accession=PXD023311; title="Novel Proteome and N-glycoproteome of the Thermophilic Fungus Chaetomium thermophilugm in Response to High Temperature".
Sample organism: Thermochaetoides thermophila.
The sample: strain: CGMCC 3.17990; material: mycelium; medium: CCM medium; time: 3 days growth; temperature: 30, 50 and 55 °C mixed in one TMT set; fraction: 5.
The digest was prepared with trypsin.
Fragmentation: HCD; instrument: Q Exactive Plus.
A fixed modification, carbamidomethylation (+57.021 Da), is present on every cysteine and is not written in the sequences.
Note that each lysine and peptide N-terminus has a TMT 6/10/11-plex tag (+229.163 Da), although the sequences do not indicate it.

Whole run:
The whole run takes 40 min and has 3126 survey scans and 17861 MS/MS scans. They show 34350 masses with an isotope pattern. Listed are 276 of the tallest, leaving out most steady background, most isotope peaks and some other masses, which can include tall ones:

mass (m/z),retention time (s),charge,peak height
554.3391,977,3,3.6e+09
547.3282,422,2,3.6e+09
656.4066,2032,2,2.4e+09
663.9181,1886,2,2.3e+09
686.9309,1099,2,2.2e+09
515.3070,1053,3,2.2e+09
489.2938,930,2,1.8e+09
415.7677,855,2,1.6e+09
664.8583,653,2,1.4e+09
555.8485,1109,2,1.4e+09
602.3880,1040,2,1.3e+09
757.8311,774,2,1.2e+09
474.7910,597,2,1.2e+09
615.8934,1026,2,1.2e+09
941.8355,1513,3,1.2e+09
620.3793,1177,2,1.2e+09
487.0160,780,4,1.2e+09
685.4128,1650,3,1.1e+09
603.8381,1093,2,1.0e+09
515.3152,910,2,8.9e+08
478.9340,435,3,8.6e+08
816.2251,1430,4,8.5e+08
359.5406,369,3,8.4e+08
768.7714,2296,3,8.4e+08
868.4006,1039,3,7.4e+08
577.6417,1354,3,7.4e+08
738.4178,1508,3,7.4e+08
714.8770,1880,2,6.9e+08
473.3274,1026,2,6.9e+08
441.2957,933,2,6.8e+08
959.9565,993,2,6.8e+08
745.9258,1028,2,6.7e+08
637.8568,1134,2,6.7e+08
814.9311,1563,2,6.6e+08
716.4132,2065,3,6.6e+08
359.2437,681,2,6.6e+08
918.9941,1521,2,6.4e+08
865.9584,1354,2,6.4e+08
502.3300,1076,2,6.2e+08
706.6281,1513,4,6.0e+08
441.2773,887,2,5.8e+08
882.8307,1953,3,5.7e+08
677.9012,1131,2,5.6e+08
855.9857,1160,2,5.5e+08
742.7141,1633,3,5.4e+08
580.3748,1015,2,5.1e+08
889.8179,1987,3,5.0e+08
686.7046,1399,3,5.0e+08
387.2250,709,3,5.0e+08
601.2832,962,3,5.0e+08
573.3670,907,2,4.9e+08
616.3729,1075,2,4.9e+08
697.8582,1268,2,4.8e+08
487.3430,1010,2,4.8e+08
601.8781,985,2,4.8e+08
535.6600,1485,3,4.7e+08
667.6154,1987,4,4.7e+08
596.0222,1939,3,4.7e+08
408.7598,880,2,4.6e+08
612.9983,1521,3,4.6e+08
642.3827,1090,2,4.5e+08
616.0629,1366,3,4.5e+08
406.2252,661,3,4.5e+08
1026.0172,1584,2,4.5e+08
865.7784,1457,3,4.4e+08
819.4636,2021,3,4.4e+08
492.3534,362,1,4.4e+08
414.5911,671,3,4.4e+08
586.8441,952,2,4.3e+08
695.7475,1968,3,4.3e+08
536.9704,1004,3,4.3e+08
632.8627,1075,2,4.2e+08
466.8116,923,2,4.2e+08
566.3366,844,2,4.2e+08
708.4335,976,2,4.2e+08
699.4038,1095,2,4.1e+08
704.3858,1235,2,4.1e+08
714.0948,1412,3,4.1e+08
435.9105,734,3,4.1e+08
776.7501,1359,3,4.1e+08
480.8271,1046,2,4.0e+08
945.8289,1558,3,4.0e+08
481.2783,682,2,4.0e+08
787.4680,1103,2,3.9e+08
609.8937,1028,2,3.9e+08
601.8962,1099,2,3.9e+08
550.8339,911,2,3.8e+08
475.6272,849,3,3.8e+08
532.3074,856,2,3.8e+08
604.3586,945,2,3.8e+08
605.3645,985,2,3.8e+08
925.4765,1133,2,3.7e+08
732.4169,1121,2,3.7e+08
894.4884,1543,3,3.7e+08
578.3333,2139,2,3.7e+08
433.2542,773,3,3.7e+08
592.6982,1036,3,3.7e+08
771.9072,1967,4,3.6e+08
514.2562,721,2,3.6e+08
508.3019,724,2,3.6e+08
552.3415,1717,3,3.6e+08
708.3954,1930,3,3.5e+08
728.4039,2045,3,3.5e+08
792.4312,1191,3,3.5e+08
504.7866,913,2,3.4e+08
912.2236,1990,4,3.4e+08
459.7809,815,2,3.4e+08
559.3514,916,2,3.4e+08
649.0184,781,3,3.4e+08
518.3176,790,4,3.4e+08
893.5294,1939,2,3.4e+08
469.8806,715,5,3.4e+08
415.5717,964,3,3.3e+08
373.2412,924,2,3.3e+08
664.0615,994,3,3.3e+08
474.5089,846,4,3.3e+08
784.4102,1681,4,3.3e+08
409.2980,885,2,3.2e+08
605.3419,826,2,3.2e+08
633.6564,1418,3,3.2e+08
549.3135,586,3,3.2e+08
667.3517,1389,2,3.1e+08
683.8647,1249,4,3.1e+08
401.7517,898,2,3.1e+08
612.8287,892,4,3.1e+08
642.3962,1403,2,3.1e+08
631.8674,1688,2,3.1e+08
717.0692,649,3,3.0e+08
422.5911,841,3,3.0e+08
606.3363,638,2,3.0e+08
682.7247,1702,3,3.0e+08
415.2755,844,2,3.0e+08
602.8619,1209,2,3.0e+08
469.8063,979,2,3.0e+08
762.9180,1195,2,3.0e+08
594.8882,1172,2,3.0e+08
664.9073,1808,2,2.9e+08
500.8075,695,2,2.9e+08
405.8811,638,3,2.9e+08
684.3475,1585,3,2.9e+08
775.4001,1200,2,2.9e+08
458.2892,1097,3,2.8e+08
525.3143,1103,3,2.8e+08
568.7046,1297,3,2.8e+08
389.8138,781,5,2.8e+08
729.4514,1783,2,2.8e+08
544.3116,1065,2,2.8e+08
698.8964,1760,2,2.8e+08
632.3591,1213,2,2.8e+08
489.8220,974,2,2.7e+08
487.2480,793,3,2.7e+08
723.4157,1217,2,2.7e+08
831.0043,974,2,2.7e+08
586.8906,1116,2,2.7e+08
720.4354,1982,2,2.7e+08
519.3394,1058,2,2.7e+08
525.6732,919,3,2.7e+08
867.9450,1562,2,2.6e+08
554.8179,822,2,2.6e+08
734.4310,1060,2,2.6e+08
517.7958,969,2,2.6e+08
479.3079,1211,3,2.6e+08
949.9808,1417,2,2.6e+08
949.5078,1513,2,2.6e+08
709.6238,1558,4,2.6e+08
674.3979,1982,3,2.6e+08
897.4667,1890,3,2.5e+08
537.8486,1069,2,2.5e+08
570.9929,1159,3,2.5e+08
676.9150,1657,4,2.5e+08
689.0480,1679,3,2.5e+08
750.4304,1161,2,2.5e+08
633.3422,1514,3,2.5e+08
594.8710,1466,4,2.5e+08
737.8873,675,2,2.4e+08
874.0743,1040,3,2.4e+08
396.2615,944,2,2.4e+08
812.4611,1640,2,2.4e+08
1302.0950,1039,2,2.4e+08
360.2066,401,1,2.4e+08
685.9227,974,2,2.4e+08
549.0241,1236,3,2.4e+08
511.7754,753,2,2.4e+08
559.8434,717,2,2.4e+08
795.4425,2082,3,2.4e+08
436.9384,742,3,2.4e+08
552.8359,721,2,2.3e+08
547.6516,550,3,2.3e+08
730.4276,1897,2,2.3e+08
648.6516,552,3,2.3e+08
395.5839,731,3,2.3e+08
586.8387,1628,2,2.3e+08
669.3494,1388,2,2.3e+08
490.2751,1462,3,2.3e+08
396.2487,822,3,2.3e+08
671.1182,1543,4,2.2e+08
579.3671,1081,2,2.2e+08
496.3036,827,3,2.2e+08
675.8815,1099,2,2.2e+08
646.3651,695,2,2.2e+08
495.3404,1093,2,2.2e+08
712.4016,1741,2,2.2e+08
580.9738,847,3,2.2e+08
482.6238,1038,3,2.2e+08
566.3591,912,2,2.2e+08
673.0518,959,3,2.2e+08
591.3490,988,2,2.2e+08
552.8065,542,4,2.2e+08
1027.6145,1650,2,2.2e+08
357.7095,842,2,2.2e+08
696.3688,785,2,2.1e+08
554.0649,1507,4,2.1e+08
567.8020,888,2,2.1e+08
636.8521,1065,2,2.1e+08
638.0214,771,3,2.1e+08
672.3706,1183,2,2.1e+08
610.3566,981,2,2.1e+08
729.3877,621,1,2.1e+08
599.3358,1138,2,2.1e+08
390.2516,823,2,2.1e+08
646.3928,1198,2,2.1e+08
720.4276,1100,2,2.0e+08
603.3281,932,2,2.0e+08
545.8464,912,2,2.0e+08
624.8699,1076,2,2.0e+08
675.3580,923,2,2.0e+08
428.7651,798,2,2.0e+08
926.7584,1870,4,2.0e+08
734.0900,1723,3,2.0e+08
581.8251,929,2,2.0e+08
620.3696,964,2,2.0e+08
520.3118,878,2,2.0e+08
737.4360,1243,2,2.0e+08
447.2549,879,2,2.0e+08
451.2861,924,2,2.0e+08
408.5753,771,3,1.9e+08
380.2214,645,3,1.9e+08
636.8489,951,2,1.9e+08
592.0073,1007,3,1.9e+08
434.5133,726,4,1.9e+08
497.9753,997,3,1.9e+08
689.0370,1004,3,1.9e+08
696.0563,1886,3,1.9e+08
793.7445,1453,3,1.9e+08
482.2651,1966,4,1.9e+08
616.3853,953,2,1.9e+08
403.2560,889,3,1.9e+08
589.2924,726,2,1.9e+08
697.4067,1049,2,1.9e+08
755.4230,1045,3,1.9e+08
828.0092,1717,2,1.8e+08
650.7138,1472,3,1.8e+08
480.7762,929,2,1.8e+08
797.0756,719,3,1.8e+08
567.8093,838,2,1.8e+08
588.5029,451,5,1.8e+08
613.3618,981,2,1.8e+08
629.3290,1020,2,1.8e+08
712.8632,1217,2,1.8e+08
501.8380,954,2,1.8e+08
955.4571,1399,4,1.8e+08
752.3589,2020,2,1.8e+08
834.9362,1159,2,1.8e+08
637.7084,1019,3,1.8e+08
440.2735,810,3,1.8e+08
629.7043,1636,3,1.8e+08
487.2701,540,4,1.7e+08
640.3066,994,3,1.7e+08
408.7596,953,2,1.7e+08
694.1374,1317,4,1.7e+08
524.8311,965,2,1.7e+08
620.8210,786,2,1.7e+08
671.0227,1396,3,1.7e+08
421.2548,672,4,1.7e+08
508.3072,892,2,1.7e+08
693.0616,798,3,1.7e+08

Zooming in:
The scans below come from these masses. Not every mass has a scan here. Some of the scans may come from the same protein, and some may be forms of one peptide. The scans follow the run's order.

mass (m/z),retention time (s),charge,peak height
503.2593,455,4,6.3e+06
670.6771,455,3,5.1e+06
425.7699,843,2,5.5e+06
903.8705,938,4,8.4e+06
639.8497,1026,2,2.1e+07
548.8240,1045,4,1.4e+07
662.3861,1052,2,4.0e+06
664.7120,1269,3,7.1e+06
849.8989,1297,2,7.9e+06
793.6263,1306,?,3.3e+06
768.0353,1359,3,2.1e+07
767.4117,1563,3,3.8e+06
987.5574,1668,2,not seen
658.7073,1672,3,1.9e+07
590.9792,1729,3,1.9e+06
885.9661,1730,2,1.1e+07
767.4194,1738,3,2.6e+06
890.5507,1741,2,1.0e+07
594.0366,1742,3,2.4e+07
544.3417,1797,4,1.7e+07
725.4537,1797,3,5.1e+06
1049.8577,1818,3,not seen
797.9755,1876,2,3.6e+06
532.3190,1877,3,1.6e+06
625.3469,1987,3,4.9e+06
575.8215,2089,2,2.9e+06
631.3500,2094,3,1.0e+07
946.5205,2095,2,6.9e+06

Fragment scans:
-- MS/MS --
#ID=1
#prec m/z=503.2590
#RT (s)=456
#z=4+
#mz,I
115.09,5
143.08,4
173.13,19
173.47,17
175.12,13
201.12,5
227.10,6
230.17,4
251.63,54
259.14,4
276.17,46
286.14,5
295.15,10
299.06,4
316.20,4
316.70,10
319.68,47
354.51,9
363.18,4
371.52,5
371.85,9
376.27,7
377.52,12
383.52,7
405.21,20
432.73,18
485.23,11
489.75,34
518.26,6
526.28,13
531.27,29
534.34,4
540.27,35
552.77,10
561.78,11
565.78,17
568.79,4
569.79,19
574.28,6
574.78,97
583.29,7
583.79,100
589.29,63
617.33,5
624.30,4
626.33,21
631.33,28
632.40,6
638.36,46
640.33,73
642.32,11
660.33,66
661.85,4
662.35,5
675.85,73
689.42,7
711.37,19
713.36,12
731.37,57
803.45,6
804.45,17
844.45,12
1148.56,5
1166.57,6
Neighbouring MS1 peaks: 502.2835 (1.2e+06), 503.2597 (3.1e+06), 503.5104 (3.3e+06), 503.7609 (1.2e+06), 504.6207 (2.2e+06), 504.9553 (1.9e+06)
First choice: RHDPENTSLAASPETR, probability 0.99
Explained peaks: {"175.12": "y1+", "276.17": "y2+", "405.21": "y3+", "251.63": "y4++", "589.29": "y5+", "295.15": "y5++", "660.33": "y6+", "731.37": "y7+", "844.45": "y8+", "638.36": "b3+", "319.68": "b3++", "432.73": "b5++", "489.75": "b6++", "540.27": "b7++", "1166.57": "b8+", "583.79": "b8++", "640.33": "b9++", "675.85": "b10++", "711.37": "b11++", "259.14": "y2-NH3+", "485.23": "y4-NH3+", "286.14": "y5-H2O++", "642.32": "y6-H2O+", "713.36": "y7-H2O+", "531.27": "b7-H2O++", "1148.56": "b8-H2O+", "574.78": "b8-H2O++", "631.33": "b9-H2O++", "115.09": "int(AA-CO)", "143.08": "int(AA)", "173.13": "int(SL-CO)", "201.12": "int(SL)", "227.10": "int(PE)", "230.17": "whole tag"}

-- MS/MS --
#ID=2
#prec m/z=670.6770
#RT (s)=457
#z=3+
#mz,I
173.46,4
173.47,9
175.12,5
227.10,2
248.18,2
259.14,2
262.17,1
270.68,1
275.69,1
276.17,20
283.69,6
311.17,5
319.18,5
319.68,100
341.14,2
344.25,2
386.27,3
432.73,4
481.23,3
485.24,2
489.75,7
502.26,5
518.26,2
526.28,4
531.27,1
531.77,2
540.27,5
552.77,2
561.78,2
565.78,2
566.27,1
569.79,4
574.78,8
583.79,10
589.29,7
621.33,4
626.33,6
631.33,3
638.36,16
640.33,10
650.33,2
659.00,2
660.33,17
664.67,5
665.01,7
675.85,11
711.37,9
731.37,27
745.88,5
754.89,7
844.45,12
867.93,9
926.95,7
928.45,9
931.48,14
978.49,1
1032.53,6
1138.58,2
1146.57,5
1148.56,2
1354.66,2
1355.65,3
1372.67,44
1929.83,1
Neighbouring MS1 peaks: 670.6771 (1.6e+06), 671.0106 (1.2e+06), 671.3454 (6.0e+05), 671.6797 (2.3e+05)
Same neutral mass as scan 1, at another charge and at about the same time. The peaks in common include that scan's b10++, b11++, y1+, y2+, y5+, y6+, y7+ and y8+.
First choice: RHDPENTSLAASPETR, probability 0.99
Explained peaks: {"175.12": "y1+", "276.17": "y2+", "502.26": "y4+", "589.29": "y5+", "660.33": "y6+", "731.37": "y7+", "844.45": "y8+", "931.48": "y9+", "1032.53": "y10+", "1146.57": "y11+", "1372.67": "y13+", "386.27": "b1+", "262.17": "b2++", "638.36": "b3+", "319.68": "b3++", "432.73": "b5++", "978.49": "b6+", "489.75": "b6++", "540.27": "b7++", "583.79": "b8++", "640.33": "b9++", "675.85": "b10++", "711.37": "b11++", "754.89": "b12++", "867.93": "b14++", "259.14": "y2-NH3+", "485.24": "y4-NH3+", "1354.66": "y13-H2O+", "1355.65": "y13-NH3+", "621.33": "b3-NH3+", "311.17": "b3-NH3++", "481.23": "b6-NH3++", "531.27": "b7-H2O++", "1148.56": "b8-H2O+", "574.78": "b8-H2O++", "631.33": "b9-H2O++", "745.88": "b12-H2O++", "664.67": "prec-H2O+++", "665.01": "prec-NH3+++", "227.10": "int(PE)", "341.14": "int(PEN)"}

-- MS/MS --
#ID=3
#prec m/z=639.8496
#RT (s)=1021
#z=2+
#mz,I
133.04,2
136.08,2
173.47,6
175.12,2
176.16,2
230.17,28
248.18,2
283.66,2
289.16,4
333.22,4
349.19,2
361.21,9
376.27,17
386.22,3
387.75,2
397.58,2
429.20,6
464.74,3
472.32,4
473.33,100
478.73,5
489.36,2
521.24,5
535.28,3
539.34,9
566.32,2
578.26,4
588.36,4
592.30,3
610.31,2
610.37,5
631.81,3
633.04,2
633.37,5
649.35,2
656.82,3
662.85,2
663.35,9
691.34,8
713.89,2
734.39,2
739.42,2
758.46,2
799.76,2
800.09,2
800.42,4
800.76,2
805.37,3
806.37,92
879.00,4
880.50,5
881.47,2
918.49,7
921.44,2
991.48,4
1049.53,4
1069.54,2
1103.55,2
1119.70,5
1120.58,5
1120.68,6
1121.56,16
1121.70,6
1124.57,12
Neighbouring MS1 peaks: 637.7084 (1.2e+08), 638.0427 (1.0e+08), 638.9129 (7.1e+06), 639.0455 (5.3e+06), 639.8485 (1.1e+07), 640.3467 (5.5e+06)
First choice: MCGIDPK, probability 0.99
Explained peaks: {"376.27": "y1+", "473.33": "y2+", "588.36": "y3+", "758.46": "y5+", "918.49": "y6+", "361.21": "b1+", "521.24": "b2+", "578.26": "b3+", "691.34": "b4+", "806.37": "b5+", "333.22": "a1+", "663.35": "a4+", "133.04": "imm(C(cam))", "230.17": "whole tag"}

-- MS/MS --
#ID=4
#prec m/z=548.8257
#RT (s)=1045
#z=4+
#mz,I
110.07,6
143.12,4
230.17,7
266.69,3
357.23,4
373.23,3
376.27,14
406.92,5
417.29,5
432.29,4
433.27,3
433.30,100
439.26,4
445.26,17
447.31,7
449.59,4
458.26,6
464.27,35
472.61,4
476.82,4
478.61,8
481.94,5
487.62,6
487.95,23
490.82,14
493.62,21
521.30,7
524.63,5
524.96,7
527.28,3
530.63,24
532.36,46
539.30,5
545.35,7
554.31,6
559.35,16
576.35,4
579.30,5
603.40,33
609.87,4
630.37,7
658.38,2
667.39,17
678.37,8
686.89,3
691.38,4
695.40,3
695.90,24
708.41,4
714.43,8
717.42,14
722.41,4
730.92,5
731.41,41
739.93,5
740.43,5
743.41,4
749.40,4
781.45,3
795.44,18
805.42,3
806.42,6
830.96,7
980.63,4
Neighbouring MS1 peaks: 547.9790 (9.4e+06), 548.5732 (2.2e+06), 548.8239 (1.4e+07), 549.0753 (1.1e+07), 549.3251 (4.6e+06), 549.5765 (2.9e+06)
First choice: KVFFHTDGAQAVGK, probability 0.99
Explained peaks: {"376.27": "y1+", "433.30": "y2+", "532.36": "y3+", "266.69": "y3++", "603.40": "y4+", "417.29": "b3++", "980.63": "b4+", "490.82": "b4++", "559.35": "b5++", "373.23": "b5+++", "609.87": "b6++", "406.92": "b6+++", "667.39": "b7++", "445.26": "b7+++", "695.90": "b8++", "464.27": "b8+++", "731.41": "b9++", "487.95": "b9+++", "795.44": "b10++", "530.63": "b10+++", "830.96": "b11++", "554.31": "b11+++", "714.43": "y5-NH3+", "658.38": "b7-H2O++", "686.89": "b8-H2O++", "722.41": "b9-H2O++", "110.07": "imm(H)", "230.17": "whole tag"}

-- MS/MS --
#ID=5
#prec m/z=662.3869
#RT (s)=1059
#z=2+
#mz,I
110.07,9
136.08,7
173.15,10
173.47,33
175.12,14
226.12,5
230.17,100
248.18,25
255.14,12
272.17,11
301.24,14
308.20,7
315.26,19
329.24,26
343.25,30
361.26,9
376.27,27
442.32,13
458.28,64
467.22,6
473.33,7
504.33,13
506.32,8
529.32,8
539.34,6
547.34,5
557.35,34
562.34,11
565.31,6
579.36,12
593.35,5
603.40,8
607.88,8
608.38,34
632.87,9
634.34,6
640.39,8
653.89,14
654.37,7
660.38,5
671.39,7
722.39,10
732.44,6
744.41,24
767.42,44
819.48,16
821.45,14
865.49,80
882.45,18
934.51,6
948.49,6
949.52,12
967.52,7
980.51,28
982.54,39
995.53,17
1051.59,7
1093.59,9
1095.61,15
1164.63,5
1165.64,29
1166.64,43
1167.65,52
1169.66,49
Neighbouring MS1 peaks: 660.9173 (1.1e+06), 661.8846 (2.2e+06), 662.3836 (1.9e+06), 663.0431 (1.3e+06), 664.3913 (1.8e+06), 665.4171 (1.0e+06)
First choice: VLN[Deamidated]GYGNK, probability 0.99
Explained peaks: {"376.27": "y1+", "547.34": "y3+", "767.42": "y5+", "882.45": "y6+", "995.53": "y7+", "329.24": "b1+", "442.32": "b2+", "557.35": "b3+", "948.49": "b7+", "539.34": "b3-H2O+", "301.24": "a1+", "136.08": "imm(Y)", "230.17": "whole tag"}

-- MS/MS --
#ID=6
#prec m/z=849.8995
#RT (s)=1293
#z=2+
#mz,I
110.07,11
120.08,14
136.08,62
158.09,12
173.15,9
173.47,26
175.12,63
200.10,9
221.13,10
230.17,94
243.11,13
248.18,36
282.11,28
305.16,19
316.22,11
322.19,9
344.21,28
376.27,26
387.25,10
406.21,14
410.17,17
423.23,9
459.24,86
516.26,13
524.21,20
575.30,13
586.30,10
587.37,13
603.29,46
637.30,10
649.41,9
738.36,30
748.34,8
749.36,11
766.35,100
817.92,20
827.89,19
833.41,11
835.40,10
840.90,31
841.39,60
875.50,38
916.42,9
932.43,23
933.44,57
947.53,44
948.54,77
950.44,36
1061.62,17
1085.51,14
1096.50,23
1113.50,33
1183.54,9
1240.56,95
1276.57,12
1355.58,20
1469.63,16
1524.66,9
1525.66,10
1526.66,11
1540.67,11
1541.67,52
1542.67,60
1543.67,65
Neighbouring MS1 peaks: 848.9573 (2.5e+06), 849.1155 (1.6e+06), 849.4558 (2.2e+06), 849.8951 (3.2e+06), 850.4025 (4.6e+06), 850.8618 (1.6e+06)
First choice: NDGSYPSYYTFR, probability 0.99
Explained peaks: {"175.12": "y1+", "322.19": "y2+", "423.23": "y3+", "586.30": "y4+", "749.36": "y5+", "933.44": "y7+", "1096.50": "y8+", "1183.54": "y9+", "1240.56": "y10+", "1355.58": "y11+", "344.21": "b1+", "459.24": "b2+", "516.26": "b3+", "603.29": "b4+", "766.35": "b5+", "950.44": "b7+", "1113.50": "b8+", "1276.57": "b9+", "158.09": "y1-NH3+", "305.16": "y2-NH3+", "406.21": "y3-NH3+", "916.42": "y7-NH3+", "748.34": "b5-H2O+", "932.43": "b7-H2O+", "316.22": "a1+", "575.30": "a4+", "738.36": "a5+", "1085.51": "a8+", "840.90": "prec-H2O++", "841.39": "prec-NH3++", "120.08": "imm(F)", "136.08": "imm(Y)", "230.17": "whole tag"}

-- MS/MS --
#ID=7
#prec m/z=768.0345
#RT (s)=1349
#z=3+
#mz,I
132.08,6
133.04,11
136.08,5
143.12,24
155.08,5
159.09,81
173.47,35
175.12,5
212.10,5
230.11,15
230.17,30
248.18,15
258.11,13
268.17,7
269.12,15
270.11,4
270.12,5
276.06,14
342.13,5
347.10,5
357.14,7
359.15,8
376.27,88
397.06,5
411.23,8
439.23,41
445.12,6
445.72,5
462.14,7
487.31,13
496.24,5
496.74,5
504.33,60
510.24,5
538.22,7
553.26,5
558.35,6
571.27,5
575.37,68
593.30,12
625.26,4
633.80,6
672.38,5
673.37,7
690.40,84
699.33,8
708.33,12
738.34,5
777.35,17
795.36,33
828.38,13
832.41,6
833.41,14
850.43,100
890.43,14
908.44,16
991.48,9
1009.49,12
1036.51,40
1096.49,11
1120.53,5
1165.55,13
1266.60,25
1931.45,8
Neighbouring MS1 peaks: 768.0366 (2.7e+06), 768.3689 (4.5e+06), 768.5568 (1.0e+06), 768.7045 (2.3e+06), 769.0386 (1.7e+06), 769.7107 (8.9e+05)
First choice: none found

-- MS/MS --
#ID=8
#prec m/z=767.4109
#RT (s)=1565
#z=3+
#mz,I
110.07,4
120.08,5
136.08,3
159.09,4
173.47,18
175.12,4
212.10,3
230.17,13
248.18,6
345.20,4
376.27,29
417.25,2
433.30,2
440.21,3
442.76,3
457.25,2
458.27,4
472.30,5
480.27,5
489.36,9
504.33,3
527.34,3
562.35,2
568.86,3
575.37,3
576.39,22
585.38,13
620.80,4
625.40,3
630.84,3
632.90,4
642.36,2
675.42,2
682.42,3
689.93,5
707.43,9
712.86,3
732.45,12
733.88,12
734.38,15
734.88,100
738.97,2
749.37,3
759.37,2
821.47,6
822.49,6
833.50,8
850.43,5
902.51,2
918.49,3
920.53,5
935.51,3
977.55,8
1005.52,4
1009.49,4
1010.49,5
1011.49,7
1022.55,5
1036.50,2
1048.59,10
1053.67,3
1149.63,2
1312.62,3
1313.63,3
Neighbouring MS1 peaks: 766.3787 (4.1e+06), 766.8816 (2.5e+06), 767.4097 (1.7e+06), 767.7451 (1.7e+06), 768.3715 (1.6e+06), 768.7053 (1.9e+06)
First choice: EIIFTSGATESNNMSIK, probability 0.99
Explained peaks: {"376.27": "y1+", "489.36": "y2+", "576.39": "y3+", "707.43": "y4+", "821.47": "y5+", "935.51": "y6+", "1022.55": "y7+", "472.30": "b2+", "585.38": "b3+", "732.45": "b4+", "833.50": "b5+", "920.53": "b6+", "977.55": "b7+", "1048.59": "b8+", "1149.63": "b9+", "918.49": "y6-NH3+", "1005.52": "y7-NH3+", "902.51": "b6-H2O+", "120.08": "imm(F)", "230.17": "whole tag"}

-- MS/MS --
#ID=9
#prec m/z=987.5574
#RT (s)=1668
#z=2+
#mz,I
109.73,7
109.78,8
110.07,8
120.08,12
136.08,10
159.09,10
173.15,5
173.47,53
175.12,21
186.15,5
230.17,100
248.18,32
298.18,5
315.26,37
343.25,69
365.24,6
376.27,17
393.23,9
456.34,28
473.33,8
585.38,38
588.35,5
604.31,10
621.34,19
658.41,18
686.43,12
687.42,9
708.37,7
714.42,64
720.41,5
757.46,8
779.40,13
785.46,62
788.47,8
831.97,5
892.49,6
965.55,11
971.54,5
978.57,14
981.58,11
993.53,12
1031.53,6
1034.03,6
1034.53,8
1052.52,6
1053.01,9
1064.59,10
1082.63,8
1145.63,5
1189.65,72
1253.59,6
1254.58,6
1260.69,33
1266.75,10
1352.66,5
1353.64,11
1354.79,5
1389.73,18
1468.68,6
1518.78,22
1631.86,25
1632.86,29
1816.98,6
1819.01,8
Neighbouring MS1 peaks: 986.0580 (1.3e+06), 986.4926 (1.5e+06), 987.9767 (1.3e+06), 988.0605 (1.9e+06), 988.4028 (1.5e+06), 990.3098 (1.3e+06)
First choice: IIEEAPVTIASPTTFR, probability 0.99
Explained peaks: {"175.12": "y1+", "621.34": "y5+", "708.37": "y6+", "779.40": "y7+", "892.49": "y8+", "993.53": "y9+", "1189.65": "y11+", "1260.69": "y12+", "1389.73": "y13+", "1518.78": "y14+", "1631.86": "y15+", "343.25": "b1+", "456.34": "b2+", "585.38": "b3+", "714.42": "b4+", "785.46": "b5+", "981.58": "b7+", "1082.63": "b8+", "1266.75": "b10+", "604.31": "y5-NH3+", "315.26": "a1+", "686.43": "a4+", "757.46": "a5+", "298.18": "int(PVT)", "120.08": "imm(F)", "230.17": "whole tag", "1632.86": "y15+ M+1"}

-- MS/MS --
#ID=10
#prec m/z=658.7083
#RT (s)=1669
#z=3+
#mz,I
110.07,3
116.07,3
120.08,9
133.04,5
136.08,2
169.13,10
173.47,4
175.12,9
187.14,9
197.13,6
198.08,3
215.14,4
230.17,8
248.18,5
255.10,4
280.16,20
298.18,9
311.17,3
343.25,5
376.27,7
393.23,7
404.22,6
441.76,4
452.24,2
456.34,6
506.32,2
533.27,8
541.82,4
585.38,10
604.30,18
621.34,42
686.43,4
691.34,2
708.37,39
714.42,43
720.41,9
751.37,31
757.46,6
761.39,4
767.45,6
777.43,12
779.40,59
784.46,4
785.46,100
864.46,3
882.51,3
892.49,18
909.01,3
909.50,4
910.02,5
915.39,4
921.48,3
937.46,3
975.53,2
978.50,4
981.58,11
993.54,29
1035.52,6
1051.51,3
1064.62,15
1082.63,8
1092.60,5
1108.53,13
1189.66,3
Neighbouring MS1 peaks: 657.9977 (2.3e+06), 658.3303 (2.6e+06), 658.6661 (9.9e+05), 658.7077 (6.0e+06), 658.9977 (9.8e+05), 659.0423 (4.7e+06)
The same neutral mass as scan 9, at another charge and at about the same time. The peaks in common include that scan's b8+, y1+, y5+, y6+, y7+, y8+, y9+ and y11+.
First choice: IIEEAPVTIASPTTFR, probability 0.99
Explained peaks: {"175.12": "y1+", "621.34": "y5+", "311.17": "y5++", "708.37": "y6+", "779.40": "y7+", "892.49": "y8+", "993.54": "y9+", "1092.60": "y10+", "1189.66": "y11+", "343.25": "b1+", "456.34": "b2+", "585.38": "b3+", "714.42": "b4+", "785.46": "b5+", "882.51": "b6+", "981.58": "b7+", "1082.63": "b8+", "604.30": "y5-NH3+", "691.34": "y6-NH3+", "761.39": "y7-H2O+", "975.53": "y9-H2O+", "751.37": "y14-NH3++", "767.45": "b5-H2O+", "1064.62": "b8-H2O+", "686.43": "a4+", "757.46": "a5+", "169.13": "int(PV-CO)", "187.14": "int(TI-CO)", "197.13": "int(PV)", "215.14": "int(TI)", "280.16": "int(PVT-H2O)", "298.18": "int(PVT)", "120.08": "imm(F)", "230.17": "whole tag"}

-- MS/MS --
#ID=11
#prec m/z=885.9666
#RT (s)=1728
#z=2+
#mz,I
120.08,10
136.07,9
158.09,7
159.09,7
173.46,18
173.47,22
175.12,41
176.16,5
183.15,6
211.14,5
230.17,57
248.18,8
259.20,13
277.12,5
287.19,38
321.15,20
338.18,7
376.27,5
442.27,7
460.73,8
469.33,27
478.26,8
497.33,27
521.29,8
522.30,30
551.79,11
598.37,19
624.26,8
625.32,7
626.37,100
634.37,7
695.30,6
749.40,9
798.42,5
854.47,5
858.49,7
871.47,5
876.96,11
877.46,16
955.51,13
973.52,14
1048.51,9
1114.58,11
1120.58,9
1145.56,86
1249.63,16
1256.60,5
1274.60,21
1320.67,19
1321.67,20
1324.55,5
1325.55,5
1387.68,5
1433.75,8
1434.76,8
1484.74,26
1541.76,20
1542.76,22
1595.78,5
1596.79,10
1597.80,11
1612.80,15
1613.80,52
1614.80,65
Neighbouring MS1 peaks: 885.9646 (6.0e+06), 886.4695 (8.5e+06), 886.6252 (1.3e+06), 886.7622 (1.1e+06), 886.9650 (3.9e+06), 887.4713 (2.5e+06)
First choice: GPIEPYSFEAIYR, probability 0.99
Explained peaks: {"175.12": "y1+", "338.18": "y2+", "522.30": "y4+", "798.42": "y6+", "1048.51": "y8+", "1145.56": "y9+", "1274.60": "y10+", "1387.68": "y11+", "1484.74": "y12+", "287.19": "b1+", "497.33": "b3+", "626.37": "b4+", "973.52": "b7+", "1120.58": "b8+", "1249.63": "b9+", "1320.67": "b10+", "1433.75": "b11+", "158.09": "y1-NH3+", "321.15": "y2-NH3+", "1256.60": "y10-H2O+", "955.51": "b7-H2O+", "259.20": "a1+", "469.33": "a3+", "598.37": "a4+", "876.96": "prec-H2O++", "877.46": "prec-NH3++", "183.15": "int(PI-CO)", "211.14": "int(PI)", "277.12": "int(FE)", "624.26": "int(PYSFE)", "695.30": "int(PYSFEA)", "120.08": "imm(F)", "136.07": "imm(Y)", "230.17": "whole tag", "1321.67": "b10+ M+1", "1434.76": "b11+ M+1"}

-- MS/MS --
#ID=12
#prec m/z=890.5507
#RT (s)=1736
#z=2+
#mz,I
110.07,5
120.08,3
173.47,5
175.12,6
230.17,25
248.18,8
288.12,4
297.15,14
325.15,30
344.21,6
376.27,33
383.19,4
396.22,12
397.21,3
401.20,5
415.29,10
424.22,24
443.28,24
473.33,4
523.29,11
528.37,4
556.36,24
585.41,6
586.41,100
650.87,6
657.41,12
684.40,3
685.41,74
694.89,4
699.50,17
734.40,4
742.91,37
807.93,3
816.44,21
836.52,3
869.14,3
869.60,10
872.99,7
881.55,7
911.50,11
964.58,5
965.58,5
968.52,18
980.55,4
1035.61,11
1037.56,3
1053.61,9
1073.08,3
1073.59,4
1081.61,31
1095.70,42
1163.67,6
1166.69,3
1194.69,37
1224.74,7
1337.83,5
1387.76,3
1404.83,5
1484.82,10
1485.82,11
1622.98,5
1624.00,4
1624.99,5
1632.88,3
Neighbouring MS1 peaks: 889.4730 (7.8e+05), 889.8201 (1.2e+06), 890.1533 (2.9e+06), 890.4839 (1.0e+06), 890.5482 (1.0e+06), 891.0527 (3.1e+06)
First choice: GGVLEPEGIIPIK, probability 0.99
Explained peaks: {"376.27": "y1+", "586.41": "y3+", "699.50": "y4+", "869.60": "y6+", "1095.70": "y8+", "1224.74": "y9+", "1337.83": "y10+", "344.21": "b2+", "443.28": "b3+", "556.36": "b4+", "685.41": "b5+", "911.50": "b7+", "968.52": "b8+", "1081.61": "b9+", "1194.69": "b10+", "1404.83": "b12+", "415.29": "a3+", "528.37": "a4+", "657.41": "a5+", "1053.61": "a9+", "1166.69": "a10+", "881.55": "prec-H2O++", "397.21": "int(PEGI)", "230.17": "whole tag"}

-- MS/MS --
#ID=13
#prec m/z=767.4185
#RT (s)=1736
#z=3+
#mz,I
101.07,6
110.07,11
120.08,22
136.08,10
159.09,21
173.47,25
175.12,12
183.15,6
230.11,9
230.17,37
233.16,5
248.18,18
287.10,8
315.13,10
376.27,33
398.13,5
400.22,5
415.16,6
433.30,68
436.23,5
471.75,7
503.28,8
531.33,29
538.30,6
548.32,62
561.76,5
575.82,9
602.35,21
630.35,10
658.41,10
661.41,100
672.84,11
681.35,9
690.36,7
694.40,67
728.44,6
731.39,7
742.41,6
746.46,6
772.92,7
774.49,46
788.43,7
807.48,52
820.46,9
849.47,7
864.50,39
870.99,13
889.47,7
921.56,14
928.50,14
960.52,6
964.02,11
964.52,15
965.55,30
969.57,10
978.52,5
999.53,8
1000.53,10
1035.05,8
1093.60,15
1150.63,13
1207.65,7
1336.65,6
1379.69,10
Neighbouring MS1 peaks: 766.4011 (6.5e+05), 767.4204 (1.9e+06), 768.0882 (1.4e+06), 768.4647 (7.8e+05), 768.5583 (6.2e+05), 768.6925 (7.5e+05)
First choice: TTVYLGTQGNDFILN[Deamidated]GK, probability 0.99
Explained peaks: {"376.27": "y1+", "433.30": "y2+", "548.32": "y3+", "661.41": "y4+", "774.49": "y5+", "921.56": "y6+", "575.82": "y8++", "1207.65": "y9+", "531.33": "b3+", "694.40": "b4+", "807.48": "b5+", "864.50": "b6+", "965.55": "b7+", "1093.60": "b8+", "1150.63": "b9+", "1379.69": "b11+", "230.11": "int(TQ)", "287.10": "int(GND)", "400.22": "int(LGTQ)", "415.16": "int(QGND)", "101.07": "imm(Q)", "120.08": "imm(F)", "136.08": "imm(Y)", "230.17": "whole tag"}

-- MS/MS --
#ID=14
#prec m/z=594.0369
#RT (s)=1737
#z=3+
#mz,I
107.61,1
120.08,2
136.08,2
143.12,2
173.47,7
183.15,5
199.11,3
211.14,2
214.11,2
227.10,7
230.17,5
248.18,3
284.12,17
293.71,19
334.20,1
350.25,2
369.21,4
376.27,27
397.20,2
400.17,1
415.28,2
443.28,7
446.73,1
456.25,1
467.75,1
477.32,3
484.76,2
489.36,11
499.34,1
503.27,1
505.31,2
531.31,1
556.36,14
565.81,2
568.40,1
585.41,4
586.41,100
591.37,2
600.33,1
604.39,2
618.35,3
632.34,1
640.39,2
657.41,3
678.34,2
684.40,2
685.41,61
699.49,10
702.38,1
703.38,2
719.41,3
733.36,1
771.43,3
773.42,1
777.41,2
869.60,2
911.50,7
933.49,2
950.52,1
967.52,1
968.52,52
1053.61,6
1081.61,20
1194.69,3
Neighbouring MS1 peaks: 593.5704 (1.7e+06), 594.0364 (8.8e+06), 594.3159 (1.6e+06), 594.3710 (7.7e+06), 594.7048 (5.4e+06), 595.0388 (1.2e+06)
Same neutral mass as scan 12, at another charge and at about the same time. Recurring here: that scan's b7+, b8+, b9+, b10+, y1+, y3+, y4+ and y6+.
First choice: GGVLEPEGIIPIK, probability 0.99
Explained peaks: {"376.27": "y1+", "489.36": "y2+", "586.41": "y3+", "293.71": "y3++", "699.49": "y4+", "350.25": "y4++", "869.60": "y6+", "443.28": "b3+", "556.36": "b4+", "685.41": "b5+", "911.50": "b7+", "968.52": "b8+", "1081.61": "b9+", "1194.69": "b10+", "568.40": "y3-H2O+", "950.52": "b8-H2O+", "415.28": "a3+", "657.41": "a5+", "1053.61": "a9+", "183.15": "int(IP-CO)", "199.11": "int(EP-CO)", "211.14": "int(IP)", "227.10": "int(EP)", "284.12": "int(PEG)", "230.17": "whole tag"}

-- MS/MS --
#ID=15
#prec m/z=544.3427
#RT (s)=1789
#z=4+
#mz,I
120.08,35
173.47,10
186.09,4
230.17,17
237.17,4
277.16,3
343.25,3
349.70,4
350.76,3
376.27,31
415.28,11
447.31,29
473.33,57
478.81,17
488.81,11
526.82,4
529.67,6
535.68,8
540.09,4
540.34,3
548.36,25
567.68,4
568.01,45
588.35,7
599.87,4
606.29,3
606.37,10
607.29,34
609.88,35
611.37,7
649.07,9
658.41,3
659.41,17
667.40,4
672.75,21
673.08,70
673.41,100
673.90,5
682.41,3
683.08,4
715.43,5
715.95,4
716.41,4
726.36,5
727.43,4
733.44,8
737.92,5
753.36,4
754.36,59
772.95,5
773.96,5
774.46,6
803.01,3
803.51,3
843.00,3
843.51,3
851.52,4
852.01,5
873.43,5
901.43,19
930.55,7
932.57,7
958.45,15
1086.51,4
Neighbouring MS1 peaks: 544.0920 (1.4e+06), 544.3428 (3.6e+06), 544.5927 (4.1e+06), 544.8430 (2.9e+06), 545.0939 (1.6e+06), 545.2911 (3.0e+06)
First choice: LKEFIEVLRDPK, probability 0.99
Explained peaks: {"376.27": "y1+", "473.33": "y2+", "237.17": "y2++", "588.35": "y3+", "478.81": "y6++", "599.87": "y8++", "737.92": "y10++", "611.37": "y11+++", "343.25": "b1+", "350.76": "b2++", "415.28": "b3++", "488.81": "b4++", "609.88": "b6++", "659.41": "b7++", "715.95": "b8++", "529.67": "b9+++", "851.52": "b10++", "568.01": "b10+++", "727.43": "y4-NH3+", "843.00": "b10-NH3++", "120.08": "imm(F)", "230.17": "whole tag", "843.51": "b10-NH3++ M+1", "852.01": "b10++ M+1"}

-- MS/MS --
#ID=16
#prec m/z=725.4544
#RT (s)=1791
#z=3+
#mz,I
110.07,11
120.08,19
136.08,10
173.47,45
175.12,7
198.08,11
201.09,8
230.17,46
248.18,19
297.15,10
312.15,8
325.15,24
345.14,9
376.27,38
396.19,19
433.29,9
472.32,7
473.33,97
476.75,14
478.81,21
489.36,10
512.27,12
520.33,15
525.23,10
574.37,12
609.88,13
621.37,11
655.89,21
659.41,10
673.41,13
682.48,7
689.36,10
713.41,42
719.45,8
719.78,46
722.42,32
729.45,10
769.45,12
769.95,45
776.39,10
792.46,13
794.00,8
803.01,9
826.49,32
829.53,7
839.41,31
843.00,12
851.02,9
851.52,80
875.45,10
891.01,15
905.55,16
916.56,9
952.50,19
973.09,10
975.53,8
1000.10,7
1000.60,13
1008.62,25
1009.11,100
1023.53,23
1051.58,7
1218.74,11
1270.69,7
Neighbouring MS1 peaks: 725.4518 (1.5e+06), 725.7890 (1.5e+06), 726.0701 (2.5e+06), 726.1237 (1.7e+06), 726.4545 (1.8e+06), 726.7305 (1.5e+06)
Same neutral mass as scan 15, at another charge and at about the same time. Recurring here: that scan's b6++, b7++, b10++, y1+, y2+ and y6++.
First choice: LKEFIEVLRDPK, probability 0.99
Explained peaks: {"376.27": "y1+", "473.33": "y2+", "478.81": "y6++", "673.41": "y9++", "916.56": "y11++", "1218.74": "b6+", "609.88": "b6++", "659.41": "b7++", "794.00": "b9++", "851.52": "b10++", "843.00": "b10-NH3++", "719.45": "prec-H2O+++", "719.78": "prec-NH3+++", "120.08": "imm(F)", "230.17": "whole tag"}

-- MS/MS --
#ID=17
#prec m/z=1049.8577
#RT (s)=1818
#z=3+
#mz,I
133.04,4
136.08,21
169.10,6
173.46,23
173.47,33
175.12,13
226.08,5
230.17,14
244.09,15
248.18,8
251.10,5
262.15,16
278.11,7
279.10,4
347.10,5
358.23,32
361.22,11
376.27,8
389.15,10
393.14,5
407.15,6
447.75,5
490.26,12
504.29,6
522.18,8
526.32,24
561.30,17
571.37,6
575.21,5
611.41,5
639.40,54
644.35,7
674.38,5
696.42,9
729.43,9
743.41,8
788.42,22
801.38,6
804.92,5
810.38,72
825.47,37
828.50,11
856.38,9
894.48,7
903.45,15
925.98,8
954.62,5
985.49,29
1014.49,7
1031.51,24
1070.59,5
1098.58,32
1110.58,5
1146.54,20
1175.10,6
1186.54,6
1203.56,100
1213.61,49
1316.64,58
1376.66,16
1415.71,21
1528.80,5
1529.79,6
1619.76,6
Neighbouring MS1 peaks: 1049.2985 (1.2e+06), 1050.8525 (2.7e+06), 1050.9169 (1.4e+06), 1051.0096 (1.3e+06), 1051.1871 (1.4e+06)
First choice: QPAIGECIDYNELVLGDQDNLAEVSR, probability 0.90
Explained peaks: {"175.12": "y1+", "262.15": "y2+", "361.22": "y3+", "490.26": "y4+", "561.30": "y5+", "674.38": "y6+", "788.42": "y7+", "903.45": "y8+", "1031.51": "y9+", "1146.54": "y10+", "1203.56": "y11+", "1316.64": "y12+", "1415.71": "y13+", "1528.80": "y14+", "358.23": "b1+", "526.32": "b3+", "639.40": "b4+", "696.42": "b5+", "825.47": "b6+", "985.49": "b7+", "1098.58": "b8+", "1213.61": "b9+", "1376.66": "b10+", "1619.76": "b12+", "1014.49": "y9-NH3+", "1186.54": "y11-NH3+", "611.41": "a4+", "1070.59": "a8+", "169.10": "int(PA)", "226.08": "int(NE-H2O)", "244.09": "int(NE)", "251.10": "int(DY-CO)", "278.11": "int(YN)", "279.10": "int(DY)", "347.10": "int(GEC)", "389.15": "int(CID)", "393.14": "int(DYN)", "407.15": "int(YNE)", "522.18": "int(DYNE)", "133.04": "imm(C(cam))", "136.08": "imm(Y)", "230.17": "whole tag"}

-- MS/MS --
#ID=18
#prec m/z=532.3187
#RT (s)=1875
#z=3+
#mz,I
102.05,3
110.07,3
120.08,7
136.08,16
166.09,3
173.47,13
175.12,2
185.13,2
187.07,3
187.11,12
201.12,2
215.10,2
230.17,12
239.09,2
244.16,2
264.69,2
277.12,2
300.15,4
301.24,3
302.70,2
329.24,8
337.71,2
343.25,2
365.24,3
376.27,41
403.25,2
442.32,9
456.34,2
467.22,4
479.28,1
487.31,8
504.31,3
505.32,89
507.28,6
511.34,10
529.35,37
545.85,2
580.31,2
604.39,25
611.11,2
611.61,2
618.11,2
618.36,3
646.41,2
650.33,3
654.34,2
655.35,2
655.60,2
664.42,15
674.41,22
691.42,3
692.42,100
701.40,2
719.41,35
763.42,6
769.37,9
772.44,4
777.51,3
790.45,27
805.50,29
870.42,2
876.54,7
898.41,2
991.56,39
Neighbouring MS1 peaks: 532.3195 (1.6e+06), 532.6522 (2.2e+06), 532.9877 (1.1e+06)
First choice: VLSYIADVEK, probability 0.99
Explained peaks: {"376.27": "y1+", "505.32": "y2+", "604.39": "y3+", "302.70": "y3++", "719.41": "y4+", "790.45": "y5+", "329.24": "b1+", "442.32": "b2+", "529.35": "b3+", "692.42": "b4+", "805.50": "b5+", "876.54": "b6+", "991.56": "b7+", "487.31": "y2-H2O+", "244.16": "y2-H2O++", "701.40": "y4-H2O+", "772.44": "y5-H2O+", "511.34": "b3-H2O+", "674.41": "b4-H2O+", "301.24": "a1+", "664.42": "a4+", "777.51": "a5+", "185.13": "int(IA)", "187.07": "int(AD)", "187.11": "int(DV-CO)", "201.12": "int(LS)", "215.10": "int(DV)", "300.15": "int(IAD)", "102.05": "imm(E)", "136.08": "imm(Y)", "230.17": "whole tag"}

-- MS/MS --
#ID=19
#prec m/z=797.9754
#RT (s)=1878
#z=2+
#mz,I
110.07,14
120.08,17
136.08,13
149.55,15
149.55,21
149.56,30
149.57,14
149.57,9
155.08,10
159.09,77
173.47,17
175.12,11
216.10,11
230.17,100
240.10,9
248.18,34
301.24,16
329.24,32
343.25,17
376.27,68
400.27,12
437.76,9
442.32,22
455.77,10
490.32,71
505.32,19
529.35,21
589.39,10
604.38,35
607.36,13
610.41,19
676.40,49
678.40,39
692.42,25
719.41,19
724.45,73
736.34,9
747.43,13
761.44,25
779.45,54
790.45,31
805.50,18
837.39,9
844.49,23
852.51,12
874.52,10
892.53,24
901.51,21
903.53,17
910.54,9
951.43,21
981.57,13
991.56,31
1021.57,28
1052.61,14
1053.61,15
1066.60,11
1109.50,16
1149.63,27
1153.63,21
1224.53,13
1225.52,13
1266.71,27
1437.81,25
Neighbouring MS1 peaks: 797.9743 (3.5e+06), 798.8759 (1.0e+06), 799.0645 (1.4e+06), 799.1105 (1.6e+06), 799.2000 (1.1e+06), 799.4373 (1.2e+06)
The same neutral mass as scan 18, in a different charge state and at about the same time. Shared peaks include scan 18's b4+, b5+, b7+, y1+, y2+, y3+, y4+ and y5+.
First choice: VLSYIADVEK, probability 0.99
Explained peaks: {"376.27": "y1+", "505.32": "y2+", "604.38": "y3+", "719.41": "y4+", "790.45": "y5+", "903.53": "y6+", "1066.60": "y7+", "1153.63": "y8+", "1266.71": "y9+", "329.24": "b1+", "442.32": "b2+", "529.35": "b3+", "692.42": "b4+", "805.50": "b5+", "991.56": "b7+", "301.24": "a1+", "136.08": "imm(Y)", "230.17": "whole tag"}

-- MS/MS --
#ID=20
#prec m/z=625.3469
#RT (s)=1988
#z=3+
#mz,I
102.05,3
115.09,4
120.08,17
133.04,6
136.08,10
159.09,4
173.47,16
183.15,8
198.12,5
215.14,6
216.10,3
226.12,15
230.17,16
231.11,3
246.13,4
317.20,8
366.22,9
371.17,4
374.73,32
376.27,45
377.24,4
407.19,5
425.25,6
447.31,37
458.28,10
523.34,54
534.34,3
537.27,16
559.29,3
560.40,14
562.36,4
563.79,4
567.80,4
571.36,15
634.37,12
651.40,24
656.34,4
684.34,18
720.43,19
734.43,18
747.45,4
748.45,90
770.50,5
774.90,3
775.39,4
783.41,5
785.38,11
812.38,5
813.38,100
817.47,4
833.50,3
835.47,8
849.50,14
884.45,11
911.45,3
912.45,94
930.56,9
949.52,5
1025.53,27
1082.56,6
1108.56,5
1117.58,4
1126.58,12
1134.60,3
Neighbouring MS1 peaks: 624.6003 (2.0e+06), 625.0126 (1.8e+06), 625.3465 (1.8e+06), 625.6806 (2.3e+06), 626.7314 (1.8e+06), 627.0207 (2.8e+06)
First choice: FCFEVITPQFK, probability 0.99
Explained peaks: {"376.27": "y1+", "523.34": "y2+", "651.40": "y3+", "748.45": "y4+", "374.73": "y4++", "849.50": "y5+", "425.25": "y5++", "377.24": "b1+", "537.27": "b2+", "684.34": "b3+", "813.38": "b4+", "912.45": "b5+", "1025.53": "b6+", "1126.58": "b7+", "634.37": "y3-NH3+", "366.22": "y4-NH3++", "1108.56": "b7-H2O+", "656.34": "a3+", "785.38": "a4+", "884.45": "a5+", "198.12": "int(PQ-CO)", "215.14": "int(IT)", "226.12": "int(PQ)", "102.05": "imm(E)", "120.08": "imm(F)", "133.04": "imm(C(cam))", "230.17": "whole tag"}

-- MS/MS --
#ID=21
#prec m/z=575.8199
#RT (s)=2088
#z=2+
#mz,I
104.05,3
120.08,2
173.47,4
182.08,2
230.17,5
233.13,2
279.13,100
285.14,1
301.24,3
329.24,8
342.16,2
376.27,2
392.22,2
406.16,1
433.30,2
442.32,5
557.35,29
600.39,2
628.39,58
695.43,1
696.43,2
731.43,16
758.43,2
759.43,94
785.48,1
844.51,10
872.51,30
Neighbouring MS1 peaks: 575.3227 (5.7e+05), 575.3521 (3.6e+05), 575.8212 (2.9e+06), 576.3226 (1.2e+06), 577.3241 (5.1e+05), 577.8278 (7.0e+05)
First choice: VLDAMLPY, probability 0.99
Explained peaks: {"182.08": "y1+", "279.13": "y2+", "392.22": "y3+", "329.24": "b1+", "442.32": "b2+", "557.35": "b3+", "628.39": "b4+", "759.43": "b5+", "872.51": "b6+", "301.24": "a1+", "600.39": "a4+", "731.43": "a5+", "844.51": "a6+", "104.05": "imm(M)", "230.17": "whole tag"}

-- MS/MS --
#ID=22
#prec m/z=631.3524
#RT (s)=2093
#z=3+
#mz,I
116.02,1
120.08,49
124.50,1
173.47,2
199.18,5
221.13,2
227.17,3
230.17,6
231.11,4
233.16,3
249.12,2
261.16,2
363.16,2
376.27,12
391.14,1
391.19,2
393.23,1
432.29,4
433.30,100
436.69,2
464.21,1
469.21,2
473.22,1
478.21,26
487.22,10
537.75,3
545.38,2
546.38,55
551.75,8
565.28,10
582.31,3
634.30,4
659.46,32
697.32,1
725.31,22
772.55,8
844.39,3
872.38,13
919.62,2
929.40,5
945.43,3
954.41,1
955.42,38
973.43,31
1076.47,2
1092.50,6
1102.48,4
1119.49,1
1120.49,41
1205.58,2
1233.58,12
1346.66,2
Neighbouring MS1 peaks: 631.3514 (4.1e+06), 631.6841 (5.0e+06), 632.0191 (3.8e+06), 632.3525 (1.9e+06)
First choice: YGDCFTFILLGK, probability 0.99
Explained peaks: {"376.27": "y1+", "433.30": "y2+", "546.38": "y3+", "659.46": "y4+", "772.55": "y5+", "919.62": "y6+", "393.23": "b1+", "565.28": "b3+", "725.31": "b4+", "872.38": "b5+", "973.43": "b6+", "1120.49": "b7+", "1233.58": "b8+", "1346.66": "b9+", "955.42": "b6-H2O+", "1102.48": "b7-H2O+", "697.32": "a4+", "844.39": "a5+", "945.43": "a6+", "1092.50": "a7+", "1205.58": "a8+", "199.18": "int(IL-CO)", "221.13": "int(FT-CO)", "227.17": "int(IL)", "231.11": "int(FT-H2O)", "233.16": "int(FI-CO)", "249.12": "int(FT)", "261.16": "int(FI)", "120.08": "imm(F)", "230.17": "whole tag"}

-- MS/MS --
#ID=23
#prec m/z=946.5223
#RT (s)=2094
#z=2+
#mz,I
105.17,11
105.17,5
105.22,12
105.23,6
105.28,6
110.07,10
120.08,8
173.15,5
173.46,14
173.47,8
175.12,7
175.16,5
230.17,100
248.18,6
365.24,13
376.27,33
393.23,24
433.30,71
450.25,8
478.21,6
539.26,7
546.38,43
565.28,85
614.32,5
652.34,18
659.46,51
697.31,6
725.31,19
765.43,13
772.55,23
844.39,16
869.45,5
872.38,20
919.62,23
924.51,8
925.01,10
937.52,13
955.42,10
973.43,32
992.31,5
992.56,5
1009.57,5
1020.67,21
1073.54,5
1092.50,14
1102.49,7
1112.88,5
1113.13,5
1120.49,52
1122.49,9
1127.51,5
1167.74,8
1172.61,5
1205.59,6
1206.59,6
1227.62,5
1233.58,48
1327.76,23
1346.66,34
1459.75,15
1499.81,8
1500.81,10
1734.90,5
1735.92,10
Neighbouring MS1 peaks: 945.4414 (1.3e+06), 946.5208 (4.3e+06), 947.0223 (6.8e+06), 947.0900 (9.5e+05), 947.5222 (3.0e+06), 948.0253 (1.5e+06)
Same neutral mass as scan 22, at another charge and at about the same time. Recurring here: that scan's b8+, b9+, y1+, y2+, y3+, y4+, y5+ and y6+.
First choice: YGDCFTFILLGK, probability 0.99
Explained peaks: {"376.27": "y1+", "433.30": "y2+", "546.38": "y3+", "659.46": "y4+", "772.55": "y5+", "919.62": "y6+", "1020.67": "y7+", "1327.76": "y9+", "1499.81": "y11+", "393.23": "b1+", "450.25": "b2+", "565.28": "b3+", "725.31": "b4+", "872.38": "b5+", "973.43": "b6+", "1120.49": "b7+", "1233.58": "b8+", "1346.66": "b9+", "1459.75": "b10+", "955.42": "b6-H2O+", "1102.49": "b7-H2O+", "365.24": "a1+", "697.31": "a4+", "844.39": "a5+", "1092.50": "a7+", "1205.59": "a8+", "937.52": "prec-H2O++", "120.08": "imm(F)", "230.17": "whole tag", "1206.59": "a8+ M+1", "1500.81": "y11+ M+1"}

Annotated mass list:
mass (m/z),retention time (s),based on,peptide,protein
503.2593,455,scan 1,RHDPENTSLAASPETR,Acetyl-CoA carboxylase-like protein (G0S3L5)
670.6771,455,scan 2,RHDPENTSLAASPETR,Acetyl-CoA carboxylase-like protein (G0S3L5)
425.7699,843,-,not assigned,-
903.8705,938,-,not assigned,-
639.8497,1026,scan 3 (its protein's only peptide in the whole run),MCGIDPK,Protein transport protein SEC23 (G0SGH7) (rests on one peptide)
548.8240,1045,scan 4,KVFFHTDGAQAVGK,cysteine desulfurase (G0SDB9)
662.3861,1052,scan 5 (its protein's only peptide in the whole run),VLN[Deamidated]GYGNK,BPL/LPL catalytic domain-containing protein (G0S959) (rests on one peptide)
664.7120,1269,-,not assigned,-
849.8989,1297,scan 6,NDGSYPSYYTFR,Acetyl-CoA carboxylase-like protein (G0S3L5)
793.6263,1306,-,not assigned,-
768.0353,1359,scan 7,not assigned,-
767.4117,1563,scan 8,EIIFTSGATESNNMSIK,cysteine desulfurase (G0SDB9)
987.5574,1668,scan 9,IIEEAPVTIASPTTFR,Acetyl-CoA carboxylase-like protein (G0S3L5)
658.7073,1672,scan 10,IIEEAPVTIASPTTFR,Acetyl-CoA carboxylase-like protein (G0S3L5)
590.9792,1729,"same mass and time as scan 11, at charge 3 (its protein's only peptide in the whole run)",GPIEPYSFEAIYR,Transcription initiation factor TFIID subunit-like protein (G0SH10) (rests on one peptide)
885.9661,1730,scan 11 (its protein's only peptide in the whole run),GPIEPYSFEAIYR,Transcription initiation factor TFIID subunit-like protein (G0SH10) (rests on one peptide)
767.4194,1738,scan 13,TTVYLGTQGNDFILN[Deamidated]GK,Uncharacterized protein (G0SCR1)
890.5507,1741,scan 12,GGVLEPEGIIPIK,Acetyl-CoA carboxylase-like protein (G0S3L5)
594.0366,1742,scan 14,GGVLEPEGIIPIK,Acetyl-CoA carboxylase-like protein (G0S3L5)
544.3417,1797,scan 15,LKEFIEVLRDPK,Acetyl-CoA carboxylase-like protein (G0S3L5)
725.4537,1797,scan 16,LKEFIEVLRDPK,Acetyl-CoA carboxylase-like protein (G0S3L5)
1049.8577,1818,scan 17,QPAIGECIDYNELVLGDQDNLAEVSR,Acetyl-CoA carboxylase-like protein (G0S3L5)
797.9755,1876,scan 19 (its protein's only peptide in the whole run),VLSYIADVEK,Hydrolase-like protein (G0S4D4) (rests on one peptide)
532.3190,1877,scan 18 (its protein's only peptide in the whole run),VLSYIADVEK,Hydrolase-like protein (G0S4D4) (rests on one peptide)
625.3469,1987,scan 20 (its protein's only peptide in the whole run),FCFEVITPQFK,ADP-ribosylation factor GTPase-activating protein (G0SBP6) (rests on one peptide)
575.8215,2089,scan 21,VLDAMLPY,cysteine desulfurase (G0SDB9)
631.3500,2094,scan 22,YGDCFTFILLGK,Uncharacterized protein (G0SCR1)
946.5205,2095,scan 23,YGDCFTFILLGK,Uncharacterized protein (G0SCR1)

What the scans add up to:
- Scans 1, 2, 6, 9, 10, 12, 14, 15, 16 and 17: 6 peptides of Acetyl-CoA carboxylase-like protein (CTHT_0021690, G0S3L5, Chaetomium thermophilum). These scans cover residues 326-341, 824-835, 1300-1311, 1575-1600, 2063-2075 and 2191-2206 of its 2297 residues.
- Scans 4, 8 and 21: 3 peptides of cysteine desulfurase (CTHT_0051230, G0SDB9, Chaetomium thermophilum). These scans cover residues 138-145, 185-201 and 293-306 of its 523 residues.
- Scans 13, 22 and 23: 2 peptides of Uncharacterized protein (CTHT_0058120, G0SCR1, Chaetomium thermophilum). These scans cover residues 149-160 and 162-178 of its 594 residues.